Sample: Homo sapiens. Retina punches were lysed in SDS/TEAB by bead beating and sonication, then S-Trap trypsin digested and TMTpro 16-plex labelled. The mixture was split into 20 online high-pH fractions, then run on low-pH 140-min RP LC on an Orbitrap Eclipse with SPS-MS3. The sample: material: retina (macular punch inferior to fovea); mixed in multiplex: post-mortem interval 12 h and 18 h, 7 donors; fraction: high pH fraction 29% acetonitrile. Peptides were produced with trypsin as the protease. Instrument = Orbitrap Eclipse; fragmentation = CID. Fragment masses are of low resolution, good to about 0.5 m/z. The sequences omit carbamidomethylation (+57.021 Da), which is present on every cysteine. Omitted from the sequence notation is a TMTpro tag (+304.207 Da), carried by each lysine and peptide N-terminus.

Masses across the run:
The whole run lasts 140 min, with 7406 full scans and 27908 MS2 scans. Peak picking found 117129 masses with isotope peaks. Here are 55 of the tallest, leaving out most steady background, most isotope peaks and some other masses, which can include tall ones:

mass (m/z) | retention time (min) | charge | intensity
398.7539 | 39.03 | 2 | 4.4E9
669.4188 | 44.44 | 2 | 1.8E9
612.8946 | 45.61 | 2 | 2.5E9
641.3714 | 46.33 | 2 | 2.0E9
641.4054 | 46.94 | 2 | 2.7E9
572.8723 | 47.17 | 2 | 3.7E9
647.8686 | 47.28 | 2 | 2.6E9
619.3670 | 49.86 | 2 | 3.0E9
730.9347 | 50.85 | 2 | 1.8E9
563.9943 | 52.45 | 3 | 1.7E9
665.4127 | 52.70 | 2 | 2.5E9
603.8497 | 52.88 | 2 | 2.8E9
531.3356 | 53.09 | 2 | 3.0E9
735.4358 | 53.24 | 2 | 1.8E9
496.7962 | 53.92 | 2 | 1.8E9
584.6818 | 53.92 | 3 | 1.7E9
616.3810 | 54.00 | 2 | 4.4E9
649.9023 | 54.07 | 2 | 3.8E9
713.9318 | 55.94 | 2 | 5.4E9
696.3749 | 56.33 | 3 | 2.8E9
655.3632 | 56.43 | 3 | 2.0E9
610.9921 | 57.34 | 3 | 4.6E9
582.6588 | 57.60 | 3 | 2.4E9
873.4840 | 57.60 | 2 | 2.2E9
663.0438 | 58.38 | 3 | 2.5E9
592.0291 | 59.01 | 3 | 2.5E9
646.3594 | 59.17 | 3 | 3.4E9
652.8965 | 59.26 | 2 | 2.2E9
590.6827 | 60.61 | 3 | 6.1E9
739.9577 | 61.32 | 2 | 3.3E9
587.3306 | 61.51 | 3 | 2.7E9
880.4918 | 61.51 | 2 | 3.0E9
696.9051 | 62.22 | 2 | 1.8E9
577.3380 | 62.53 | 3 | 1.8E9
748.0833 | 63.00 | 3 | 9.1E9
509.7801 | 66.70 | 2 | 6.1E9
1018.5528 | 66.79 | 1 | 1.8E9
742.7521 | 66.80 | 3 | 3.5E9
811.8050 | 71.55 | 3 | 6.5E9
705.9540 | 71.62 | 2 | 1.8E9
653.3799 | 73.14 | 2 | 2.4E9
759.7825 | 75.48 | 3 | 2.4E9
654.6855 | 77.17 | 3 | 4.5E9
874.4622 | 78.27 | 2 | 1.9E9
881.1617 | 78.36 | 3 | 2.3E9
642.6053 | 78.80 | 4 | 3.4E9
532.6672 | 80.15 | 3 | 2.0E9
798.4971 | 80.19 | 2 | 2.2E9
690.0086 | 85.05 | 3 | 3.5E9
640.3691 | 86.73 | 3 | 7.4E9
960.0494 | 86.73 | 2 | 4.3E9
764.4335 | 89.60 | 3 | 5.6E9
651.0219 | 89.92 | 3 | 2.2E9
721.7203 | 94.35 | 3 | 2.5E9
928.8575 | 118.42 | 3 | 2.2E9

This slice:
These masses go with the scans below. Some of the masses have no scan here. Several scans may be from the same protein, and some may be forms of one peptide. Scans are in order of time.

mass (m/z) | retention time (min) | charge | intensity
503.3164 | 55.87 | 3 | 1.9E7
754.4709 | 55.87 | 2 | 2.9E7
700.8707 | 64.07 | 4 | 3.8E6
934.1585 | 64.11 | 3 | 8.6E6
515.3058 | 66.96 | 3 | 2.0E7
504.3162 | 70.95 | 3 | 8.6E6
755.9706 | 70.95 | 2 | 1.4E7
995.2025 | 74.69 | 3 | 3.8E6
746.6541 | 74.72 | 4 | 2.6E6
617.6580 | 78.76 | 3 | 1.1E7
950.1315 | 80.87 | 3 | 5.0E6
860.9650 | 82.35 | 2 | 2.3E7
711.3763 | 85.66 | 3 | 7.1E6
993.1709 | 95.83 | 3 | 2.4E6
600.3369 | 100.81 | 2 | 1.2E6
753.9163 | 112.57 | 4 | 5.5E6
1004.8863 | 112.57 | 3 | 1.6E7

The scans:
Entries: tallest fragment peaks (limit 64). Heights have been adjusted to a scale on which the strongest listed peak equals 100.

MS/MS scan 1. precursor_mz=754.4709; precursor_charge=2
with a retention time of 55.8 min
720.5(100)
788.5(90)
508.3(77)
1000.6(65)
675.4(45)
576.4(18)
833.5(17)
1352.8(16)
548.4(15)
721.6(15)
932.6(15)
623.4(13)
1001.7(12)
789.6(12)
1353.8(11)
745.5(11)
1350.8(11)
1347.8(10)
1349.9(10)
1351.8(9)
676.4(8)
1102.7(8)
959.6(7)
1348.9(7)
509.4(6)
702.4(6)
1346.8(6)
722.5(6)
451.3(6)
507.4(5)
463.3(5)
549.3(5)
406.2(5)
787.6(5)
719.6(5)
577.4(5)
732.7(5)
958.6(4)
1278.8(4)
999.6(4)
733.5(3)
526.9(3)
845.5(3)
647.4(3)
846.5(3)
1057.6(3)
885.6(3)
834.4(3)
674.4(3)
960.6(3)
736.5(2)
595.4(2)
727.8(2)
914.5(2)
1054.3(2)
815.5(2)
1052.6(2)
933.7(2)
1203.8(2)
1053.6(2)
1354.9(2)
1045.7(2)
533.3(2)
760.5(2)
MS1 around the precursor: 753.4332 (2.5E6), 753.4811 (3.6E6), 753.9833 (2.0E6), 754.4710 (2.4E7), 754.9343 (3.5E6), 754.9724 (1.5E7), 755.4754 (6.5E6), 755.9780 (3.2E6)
Match: TGIVLPN(deam)GK
P(correct): 99%
Protein: Microtubule-associated protein 1A (MAP1A, P78559)
Marked peaks: 406.2 -> b1 | 451.3 -> y1 | 463.3 -> b2 | 508.3 -> y2 | 509.4 -> y2 isotope | 548.4 -> a3 | 576.4 -> b3 | 577.4 -> b3 isotope | 623.4 -> y3 | 647.4 -> a4 | 675.4 -> b4 | 676.4 -> b4 isotope | 702.4 -> y4-H2O | 720.5 -> y4 | 721.6 -> y4 isotope | 745.5 -> precursor-H2O++ | 788.5 -> b5 | 789.6 -> b5 isotope | 815.5 -> y5-H2O | 833.5 -> y5 | 834.4 -> y5 isotope | 885.6 -> b6 | 932.6 -> y6 | 933.7 -> y6 isotope | 1000.6 -> b7 | 1001.7 -> b7 isotope | 1045.7 -> y7 | 1057.6 -> b8 | 1102.7 -> y8

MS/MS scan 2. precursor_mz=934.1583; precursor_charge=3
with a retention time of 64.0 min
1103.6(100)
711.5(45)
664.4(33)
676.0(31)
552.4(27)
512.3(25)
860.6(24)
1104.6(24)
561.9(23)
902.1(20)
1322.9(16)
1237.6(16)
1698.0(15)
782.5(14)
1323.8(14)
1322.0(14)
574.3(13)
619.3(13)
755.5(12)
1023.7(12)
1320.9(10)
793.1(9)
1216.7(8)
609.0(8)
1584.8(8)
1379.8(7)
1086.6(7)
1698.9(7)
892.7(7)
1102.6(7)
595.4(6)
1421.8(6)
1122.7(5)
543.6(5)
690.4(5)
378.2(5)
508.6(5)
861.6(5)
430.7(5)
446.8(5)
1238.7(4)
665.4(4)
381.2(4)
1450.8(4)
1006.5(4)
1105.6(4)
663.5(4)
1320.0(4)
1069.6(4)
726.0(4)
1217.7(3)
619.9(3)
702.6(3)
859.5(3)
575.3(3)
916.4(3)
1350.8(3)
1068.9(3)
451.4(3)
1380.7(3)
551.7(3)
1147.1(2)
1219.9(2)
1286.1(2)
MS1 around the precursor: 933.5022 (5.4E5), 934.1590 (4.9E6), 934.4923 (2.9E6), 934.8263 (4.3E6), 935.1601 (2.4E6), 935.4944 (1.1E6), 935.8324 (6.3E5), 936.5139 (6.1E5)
Match: GSSGAPVYVDLAYIPNHCSGK
P(correct): 99%
Protein: Microtubule-associated protein 1A (MAP1A, P78559)
Marked peaks: 378.2 -> y4++ | 446.8 -> y5++ | 451.4 -> y1 | 512.3 -> b8++ | 552.4 -> y7++ | 561.9 -> b9++ | 595.4 -> y3 | 609.0 -> y8++ | 619.3 -> b10++ | 664.4 -> b5 | 665.4 -> b5 isotope | 676.0 -> b11++ | 690.4 -> y9++ | 702.6 -> b12-H2O++ | 711.5 -> b12++ | 726.0 -> y10++ | 755.5 -> y4 | 782.5 -> y11++ | 793.1 -> b13++ | 860.6 -> b7 | 861.6 -> b7 isotope | 1006.5 -> y6 | 1023.7 -> b8 or b17++ | 1086.6 -> y7-NH3 | 1103.6 -> y7 | 1122.7 -> b9 | 1147.1 -> b19++ | 1216.7 -> y8 | 1217.7 -> y8 isotope | 1237.6 -> b10 | 1238.7 -> b10 isotope | 1350.8 -> b11 | 1379.8 -> y9 | 1380.7 -> y9 isotope | 1421.8 -> b12 | 1450.8 -> y10 | 1584.8 -> b13 | 1698.0 -> b14 | 1698.9 -> b14 isotope

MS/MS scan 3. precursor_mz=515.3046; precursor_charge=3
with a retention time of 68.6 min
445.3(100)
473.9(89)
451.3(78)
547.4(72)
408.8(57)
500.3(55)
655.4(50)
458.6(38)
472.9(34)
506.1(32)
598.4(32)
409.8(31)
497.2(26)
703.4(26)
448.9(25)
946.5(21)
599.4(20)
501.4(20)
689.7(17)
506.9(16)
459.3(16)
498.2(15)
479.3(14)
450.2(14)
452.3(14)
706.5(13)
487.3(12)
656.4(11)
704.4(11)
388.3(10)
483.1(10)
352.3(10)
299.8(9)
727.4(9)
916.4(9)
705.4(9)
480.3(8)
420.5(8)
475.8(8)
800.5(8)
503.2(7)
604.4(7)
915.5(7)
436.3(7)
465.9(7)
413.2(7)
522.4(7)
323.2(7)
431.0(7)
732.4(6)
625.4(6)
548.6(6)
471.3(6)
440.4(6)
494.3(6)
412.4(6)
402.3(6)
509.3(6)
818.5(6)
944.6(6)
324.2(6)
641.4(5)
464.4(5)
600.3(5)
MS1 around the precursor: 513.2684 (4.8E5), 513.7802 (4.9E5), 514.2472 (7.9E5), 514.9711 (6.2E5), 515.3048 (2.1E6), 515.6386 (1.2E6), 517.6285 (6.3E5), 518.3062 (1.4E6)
Match: DGIDLAGFK
P(correct): 99%
Protein: Collagen alpha-1(XIV) chain (COL14A1, Q05707)
Marked peaks: 299.8 -> y2++ | 420.5 -> y5++ | 445.3 -> b6++ | 451.3 -> y1 | 452.3 -> y1 isotope | 473.9 -> b7++ | 547.4 -> b8++ | 598.4 -> y2 | 655.4 -> y3 | 656.4 -> y3 isotope | 800.5 -> b5-H2O | 818.5 -> b5 | 946.5 -> b7

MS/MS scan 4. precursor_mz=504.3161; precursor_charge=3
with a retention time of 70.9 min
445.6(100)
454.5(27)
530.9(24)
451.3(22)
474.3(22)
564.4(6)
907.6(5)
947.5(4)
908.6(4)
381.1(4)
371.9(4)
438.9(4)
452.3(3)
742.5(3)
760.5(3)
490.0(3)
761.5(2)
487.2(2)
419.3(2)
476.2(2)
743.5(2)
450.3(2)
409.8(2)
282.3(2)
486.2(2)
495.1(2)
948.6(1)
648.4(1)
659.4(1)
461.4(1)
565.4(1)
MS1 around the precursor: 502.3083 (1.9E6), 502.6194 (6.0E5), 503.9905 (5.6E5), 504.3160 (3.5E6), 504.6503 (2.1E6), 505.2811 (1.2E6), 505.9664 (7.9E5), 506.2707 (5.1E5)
Match: ETLLDAIK
P(correct): 99%
Protein: Collagen alpha-1(XIV) chain (COL14A1, Q05707)
Marked peaks: 438.9 -> b5++ | 451.3 -> y1 | 452.3 -> y1 isotope | 474.3 -> b6++ | 530.9 -> b7++ | 564.4 -> y2 | 565.4 -> y2 isotope | 947.5 -> b6 | 948.6 -> b6 isotope

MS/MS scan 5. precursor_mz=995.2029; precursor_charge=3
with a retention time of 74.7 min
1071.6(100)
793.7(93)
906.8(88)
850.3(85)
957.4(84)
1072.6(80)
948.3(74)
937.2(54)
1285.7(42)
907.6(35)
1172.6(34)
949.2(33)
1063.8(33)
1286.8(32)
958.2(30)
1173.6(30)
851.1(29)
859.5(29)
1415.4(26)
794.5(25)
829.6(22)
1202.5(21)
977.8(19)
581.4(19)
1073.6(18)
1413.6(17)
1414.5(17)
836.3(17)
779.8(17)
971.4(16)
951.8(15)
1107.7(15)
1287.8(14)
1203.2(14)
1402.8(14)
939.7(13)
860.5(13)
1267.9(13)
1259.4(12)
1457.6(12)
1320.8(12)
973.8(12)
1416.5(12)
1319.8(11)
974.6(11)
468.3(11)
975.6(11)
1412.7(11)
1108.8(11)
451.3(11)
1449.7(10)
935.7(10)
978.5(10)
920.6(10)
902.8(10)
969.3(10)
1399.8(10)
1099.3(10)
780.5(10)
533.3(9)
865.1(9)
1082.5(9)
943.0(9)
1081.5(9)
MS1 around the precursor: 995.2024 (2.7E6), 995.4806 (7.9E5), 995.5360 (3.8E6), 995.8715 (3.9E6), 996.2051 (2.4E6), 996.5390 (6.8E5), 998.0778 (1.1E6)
Match: YLPGAITSPDEHILTPDSSFSK
P(correct): 99%
Protein: Microtubule-associated protein 1A (MAP1A, P78559)
Marked peaks: 451.3 -> y1 | 468.3 -> b1 | 581.4 -> b2 | 793.7 -> b12++ | 850.3 -> b13++ | 859.5 -> y5 | 860.5 -> y5 isotope | 906.8 -> b14++ | 948.3 -> b15-H2O++ | 957.4 -> b15++ | 1071.6 -> y7 | 1072.6 -> y7 isotope | 1107.7 -> b8 | 1108.8 -> b8 isotope | 1172.6 -> y8 | 1173.6 -> y8 isotope | 1202.5 -> y20++ | 1285.7 -> y9 | 1286.8 -> y9 isotope | 1319.8 -> b10 | 1320.8 -> b10 isotope

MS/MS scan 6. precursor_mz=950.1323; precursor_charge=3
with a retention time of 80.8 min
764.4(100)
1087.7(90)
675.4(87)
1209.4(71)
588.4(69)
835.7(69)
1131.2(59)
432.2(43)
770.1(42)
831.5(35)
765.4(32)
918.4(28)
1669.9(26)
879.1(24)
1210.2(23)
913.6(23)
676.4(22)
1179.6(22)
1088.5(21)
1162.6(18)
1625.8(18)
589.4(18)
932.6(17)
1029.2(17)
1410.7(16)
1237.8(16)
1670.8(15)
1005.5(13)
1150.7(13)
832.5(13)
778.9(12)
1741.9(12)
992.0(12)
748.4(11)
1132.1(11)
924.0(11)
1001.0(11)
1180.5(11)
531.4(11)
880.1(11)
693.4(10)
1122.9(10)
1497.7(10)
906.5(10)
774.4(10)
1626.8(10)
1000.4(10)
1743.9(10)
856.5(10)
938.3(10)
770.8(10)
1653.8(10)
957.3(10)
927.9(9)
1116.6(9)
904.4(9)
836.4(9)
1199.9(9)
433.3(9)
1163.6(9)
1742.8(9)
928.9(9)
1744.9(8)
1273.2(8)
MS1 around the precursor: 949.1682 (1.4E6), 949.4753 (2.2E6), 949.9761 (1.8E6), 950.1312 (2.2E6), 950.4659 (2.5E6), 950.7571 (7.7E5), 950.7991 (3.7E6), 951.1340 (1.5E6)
Match: DCLAPSTLCSFISSSSGVSGVGAER
P(correct): 99%
Protein: Calcium/calmodulin-dependent protein kinase type 1D (CAMK1D, Q8IU85)
Marked peaks: 432.2 -> y4 | 433.3 -> y4 isotope | 531.4 -> y5 | 588.4 -> y6 | 589.4 -> y6 isotope | 675.4 -> y7 | 676.4 -> y7 isotope | 693.4 -> b3 | 764.4 -> b4 | 765.4 -> b4 isotope | 774.4 -> y8 | 831.5 -> y9 | 832.5 -> y9 isotope | 835.7 -> b12++ | 879.1 -> b13++ | 913.6 -> b14-H2O++ | 918.4 -> y10 | 1005.5 -> y11 | 1029.2 -> b17-H2O++ | 1087.7 -> b18++ | 1131.2 -> b19++ | 1150.7 -> b20-H2O++ | 1162.6 -> b8 | 1163.6 -> b8 isotope | 1179.6 -> y13 | 1180.5 -> y13 isotope | 1209.4 -> b21++ | 1237.8 -> b22++ | 1273.2 -> b23++ | 1669.9 -> b12 | 1670.8 -> b12 isotope

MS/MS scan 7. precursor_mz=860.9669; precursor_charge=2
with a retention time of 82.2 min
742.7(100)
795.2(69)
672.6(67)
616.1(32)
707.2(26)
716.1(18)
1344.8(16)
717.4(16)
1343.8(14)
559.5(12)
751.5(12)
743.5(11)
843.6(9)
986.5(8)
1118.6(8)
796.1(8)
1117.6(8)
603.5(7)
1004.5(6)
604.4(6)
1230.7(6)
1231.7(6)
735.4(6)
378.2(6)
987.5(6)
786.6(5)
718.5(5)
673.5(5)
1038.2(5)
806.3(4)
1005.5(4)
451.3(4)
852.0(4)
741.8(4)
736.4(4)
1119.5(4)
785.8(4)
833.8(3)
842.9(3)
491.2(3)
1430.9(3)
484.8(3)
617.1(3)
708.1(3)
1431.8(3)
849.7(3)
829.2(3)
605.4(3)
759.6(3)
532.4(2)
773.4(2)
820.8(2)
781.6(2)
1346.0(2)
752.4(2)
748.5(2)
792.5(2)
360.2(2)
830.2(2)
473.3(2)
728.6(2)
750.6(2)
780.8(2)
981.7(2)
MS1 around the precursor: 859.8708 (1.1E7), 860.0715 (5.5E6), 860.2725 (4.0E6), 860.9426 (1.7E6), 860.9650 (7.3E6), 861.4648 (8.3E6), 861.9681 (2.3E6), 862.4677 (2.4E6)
Match: NIANPTAMLLSASN
P(correct): 99%
Protein: Isocitrate dehydrogenase [NAD] subunit beta, mitochondrial (IDH3B, O43837)
Marked peaks: 360.2 -> y4-H2O | 378.2 -> y4 | 473.3 -> y5-H2O | 491.2 -> y5 | 532.4 -> b2 | 603.5 -> b3 | 604.4 -> y6 | 605.4 -> y6 isotope | 735.4 -> y7 | 736.4 -> y7 isotope | 786.6 -> a5 | 852.0 -> precursor-H2O++ | 986.5 -> b7 | 1004.5 -> y10 | 1005.5 -> y10 isotope | 1117.6 -> b8 | 1118.6 -> y11 | 1119.5 -> y11 isotope | 1230.7 -> b9 | 1343.8 -> b10 | 1430.9 -> b11 | 1431.8 -> b11 isotope

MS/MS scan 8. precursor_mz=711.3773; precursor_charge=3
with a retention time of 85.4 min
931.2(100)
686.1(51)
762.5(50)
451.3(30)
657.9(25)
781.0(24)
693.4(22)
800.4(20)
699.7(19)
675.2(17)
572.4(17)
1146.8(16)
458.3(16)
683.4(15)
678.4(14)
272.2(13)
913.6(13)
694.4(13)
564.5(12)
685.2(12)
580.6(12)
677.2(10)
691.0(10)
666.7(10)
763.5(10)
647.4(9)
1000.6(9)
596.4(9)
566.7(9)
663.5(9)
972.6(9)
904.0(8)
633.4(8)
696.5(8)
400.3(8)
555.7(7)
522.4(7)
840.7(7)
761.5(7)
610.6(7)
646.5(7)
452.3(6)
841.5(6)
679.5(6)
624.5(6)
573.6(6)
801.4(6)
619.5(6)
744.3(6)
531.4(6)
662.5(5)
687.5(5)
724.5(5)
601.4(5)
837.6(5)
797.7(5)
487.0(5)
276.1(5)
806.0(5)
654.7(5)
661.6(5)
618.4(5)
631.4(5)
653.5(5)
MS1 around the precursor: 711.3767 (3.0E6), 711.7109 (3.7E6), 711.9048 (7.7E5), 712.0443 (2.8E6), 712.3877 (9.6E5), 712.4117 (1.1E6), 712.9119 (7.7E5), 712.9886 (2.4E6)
Match: NITEPLCSLDINWPR
P(correct): 99%
Protein: Lethal(2) giant larvae protein homolog 1 (LLGL1, Q15334)
Marked peaks: 272.2 -> y2 | 458.3 -> y3 | 572.4 -> y4 | 573.6 -> y4 isotope | 601.4 -> b8-H2O++ | 610.6 -> b8++ | 633.4 -> b3 | 657.9 -> b9-H2O++ | 686.1 -> y11++ | 724.5 -> b10++ | 762.5 -> b4 | 763.5 -> b4 isotope | 781.0 -> b11++ | 800.4 -> y6 | 801.4 -> y6 isotope | 913.6 -> y7 | 931.2 -> b13++ | 972.6 -> b6 | 1000.6 -> y8

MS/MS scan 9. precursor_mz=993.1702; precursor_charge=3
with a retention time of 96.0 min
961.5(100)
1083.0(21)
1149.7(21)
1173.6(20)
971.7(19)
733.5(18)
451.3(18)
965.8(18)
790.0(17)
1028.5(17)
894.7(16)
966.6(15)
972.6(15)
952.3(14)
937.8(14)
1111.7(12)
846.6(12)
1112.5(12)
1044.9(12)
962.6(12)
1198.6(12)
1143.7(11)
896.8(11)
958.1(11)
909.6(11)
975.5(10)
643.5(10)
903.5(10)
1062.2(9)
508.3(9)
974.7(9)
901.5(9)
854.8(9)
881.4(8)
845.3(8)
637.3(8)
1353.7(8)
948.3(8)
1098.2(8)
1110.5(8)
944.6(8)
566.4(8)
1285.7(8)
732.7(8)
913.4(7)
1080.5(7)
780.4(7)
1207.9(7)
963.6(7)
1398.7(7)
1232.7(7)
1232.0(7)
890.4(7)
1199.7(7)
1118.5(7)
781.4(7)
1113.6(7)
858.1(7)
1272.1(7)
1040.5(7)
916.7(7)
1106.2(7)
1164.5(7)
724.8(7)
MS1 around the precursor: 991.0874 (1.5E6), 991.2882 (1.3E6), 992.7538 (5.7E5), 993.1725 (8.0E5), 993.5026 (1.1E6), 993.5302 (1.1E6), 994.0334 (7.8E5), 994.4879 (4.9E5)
Match: LADFWGNNNEILSGLDM(ox)EEGK selected as M+1
P(correct): 90%
Protein: Transport and Golgi organization protein 2 homolog (TANGO2, Q6ICL3)
Marked peaks: 451.3 -> y1 | 508.3 -> y2 | 637.3 -> y3 | 643.5 -> y9++ | 733.5 -> b10++ or b4-H2O | 790.0 -> b11++ | 846.6 -> b12++ | 909.6 -> b14-H2O++ or a5 | 913.4 -> y5 | 975.5 -> b15++ | 1028.5 -> y6 | 1106.2 -> b17++ | 1198.6 -> y8 | 1199.7 -> y8 isotope | 1285.7 -> y9 | 1398.7 -> y10

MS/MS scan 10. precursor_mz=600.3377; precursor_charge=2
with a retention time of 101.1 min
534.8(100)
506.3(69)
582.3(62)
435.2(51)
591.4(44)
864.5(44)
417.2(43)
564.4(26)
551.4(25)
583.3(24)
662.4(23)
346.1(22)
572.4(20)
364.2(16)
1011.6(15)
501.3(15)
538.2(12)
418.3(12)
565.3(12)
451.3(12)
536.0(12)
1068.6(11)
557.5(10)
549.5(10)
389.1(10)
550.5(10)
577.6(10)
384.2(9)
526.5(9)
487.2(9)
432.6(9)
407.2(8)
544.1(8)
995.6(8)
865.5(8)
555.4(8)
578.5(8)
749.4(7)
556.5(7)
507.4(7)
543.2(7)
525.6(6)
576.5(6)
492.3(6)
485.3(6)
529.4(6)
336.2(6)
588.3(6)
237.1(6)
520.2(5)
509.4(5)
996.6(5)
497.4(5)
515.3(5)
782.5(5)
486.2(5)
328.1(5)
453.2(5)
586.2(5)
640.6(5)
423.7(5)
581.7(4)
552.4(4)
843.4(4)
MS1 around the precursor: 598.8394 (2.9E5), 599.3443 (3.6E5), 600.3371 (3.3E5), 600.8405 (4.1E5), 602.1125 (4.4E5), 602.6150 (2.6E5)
Match: IMISDFGL
P(correct): 99%
Protein: Calcium/calmodulin-dependent protein kinase type 1D (CAMK1D, Q8IU85) (or a close relative)
Marked peaks: 336.2 -> y3 | 418.3 -> b1 | 451.3 -> y4 | 520.2 -> y5-H2O | 538.2 -> y5 | 549.5 -> b2 | 591.4 -> precursor-H2O++ | 662.4 -> b3 | 749.4 -> b4 | 782.5 -> y7 | 864.5 -> b5 | 865.5 -> b5 isotope | 1011.6 -> b6 | 1068.6 -> b7

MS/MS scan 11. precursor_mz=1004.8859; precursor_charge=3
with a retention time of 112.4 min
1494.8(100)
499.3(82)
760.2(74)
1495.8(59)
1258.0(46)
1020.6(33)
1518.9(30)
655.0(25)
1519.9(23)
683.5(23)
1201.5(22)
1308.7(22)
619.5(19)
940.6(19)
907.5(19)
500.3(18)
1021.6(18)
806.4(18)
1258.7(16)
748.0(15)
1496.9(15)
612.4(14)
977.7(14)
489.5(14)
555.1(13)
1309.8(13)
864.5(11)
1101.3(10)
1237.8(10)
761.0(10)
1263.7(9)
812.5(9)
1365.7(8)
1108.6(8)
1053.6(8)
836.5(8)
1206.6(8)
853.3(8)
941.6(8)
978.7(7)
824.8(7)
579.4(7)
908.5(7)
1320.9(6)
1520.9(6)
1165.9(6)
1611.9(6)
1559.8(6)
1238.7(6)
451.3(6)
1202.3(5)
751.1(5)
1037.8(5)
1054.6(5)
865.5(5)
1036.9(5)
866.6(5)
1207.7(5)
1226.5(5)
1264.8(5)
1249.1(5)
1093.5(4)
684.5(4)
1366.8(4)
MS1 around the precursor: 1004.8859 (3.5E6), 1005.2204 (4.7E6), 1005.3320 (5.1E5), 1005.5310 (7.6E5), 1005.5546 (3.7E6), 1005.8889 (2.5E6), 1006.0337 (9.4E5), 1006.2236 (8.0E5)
Match: AIVFEIMEAGEPTGPILGAEALPGGLR
P(correct): 99%
Protein: Microtubule-associated protein 1A (MAP1A, P78559)
Marked peaks: 489.5 -> b2 | 499.3 -> y5 | 500.3 -> y5 isotope | 555.1 -> b7++ | 612.4 -> y6 | 619.5 -> b8++ | 655.0 -> b9++ | 683.5 -> y7 | 684.5 -> y7 isotope | 748.0 -> b11++ | 751.1 -> y16-H2O++ | 760.2 -> y16++ | 812.5 -> y8 | 836.5 -> a5 | 853.3 -> y18++ | 864.5 -> b5 | 940.6 -> y10 | 941.6 -> y10 isotope | 977.7 -> b6 | 978.7 -> b6 isotope | 1053.6 -> y11 | 1054.6 -> y11 isotope | 1101.3 -> b19++ | 1108.6 -> b7 | 1165.9 -> b20++ | 1201.5 -> b21++ | 1237.8 -> b8 | 1238.7 -> b8 isotope | 1258.0 -> b22++ | 1263.7 -> y13 | 1264.8 -> y13 isotope | 1308.7 -> b9 | 1309.8 -> b9 isotope | 1320.9 -> y14 | 1365.7 -> b10 | 1366.8 -> b10 isotope | 1494.8 -> b11 | 1495.8 -> b11 isotope | 1518.9 -> y16 | 1519.9 -> y16 isotope

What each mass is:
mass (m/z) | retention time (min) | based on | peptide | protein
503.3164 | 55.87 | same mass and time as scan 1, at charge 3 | TGIVLPN(deam)GK | MAP1A
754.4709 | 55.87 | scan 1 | TGIVLPN(deam)GK | MAP1A
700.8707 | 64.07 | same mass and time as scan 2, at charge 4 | GSSGAPVYVDLAYIPNHCSGK | MAP1A
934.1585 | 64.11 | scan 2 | GSSGAPVYVDLAYIPNHCSGK | MAP1A
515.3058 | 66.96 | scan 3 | DGIDLAGFK | COL14A1
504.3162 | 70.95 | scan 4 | ETLLDAIK | COL14A1
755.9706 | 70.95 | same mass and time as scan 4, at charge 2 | ETLLDAIK | COL14A1
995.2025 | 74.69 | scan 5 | YLPGAITSPDEHILTPDSSFSK | MAP1A
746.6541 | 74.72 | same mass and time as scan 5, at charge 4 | YLPGAITSPDEHILTPDSSFSK | MAP1A
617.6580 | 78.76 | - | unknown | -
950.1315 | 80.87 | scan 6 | DCLAPSTLCSFISSSSGVSGVGAER | CAMK1D
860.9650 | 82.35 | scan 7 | NIANPTAMLLSASN | IDH3B
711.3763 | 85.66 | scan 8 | NITEPLCSLDINWPR | LLGL1
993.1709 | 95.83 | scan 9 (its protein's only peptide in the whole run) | LADFWGNNNEILSGLDM(ox)EEGK selected as M+1 | TANGO2 (rests on one peptide)
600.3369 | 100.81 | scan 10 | IMISDFGL | CAMK1D (or a close relative)
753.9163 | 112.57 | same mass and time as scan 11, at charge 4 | AIVFEIMEAGEPTGPILGAEALPGGLR | MAP1A
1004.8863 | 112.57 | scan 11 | AIVFEIMEAGEPTGPILGAEALPGGLR | MAP1A

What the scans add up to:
- Scans 1, 2, 5 and 11: 4 peptides of Microtubule-associated protein 1A (MAP1A, P78559). These scans cover residues 227-235, 1097-1123, 1304-1325 and 2685-2705 of its 2803 residues.
- Scans 3 and 4: 2 peptides of Collagen alpha-1(XIV) chain (COL14A1, Q05707). These scans cover residues 1094-1101 and 1223-1231 of its 1796 residues.
- Scans 6 and 10: 2 peptides of Calcium/calmodulin-dependent protein kinase type 1D (CAMK1D, Q8IU85). These scans cover residues 161-168 and 346-370 of its 385 residues. 1 of the peptides could also come from a close relative.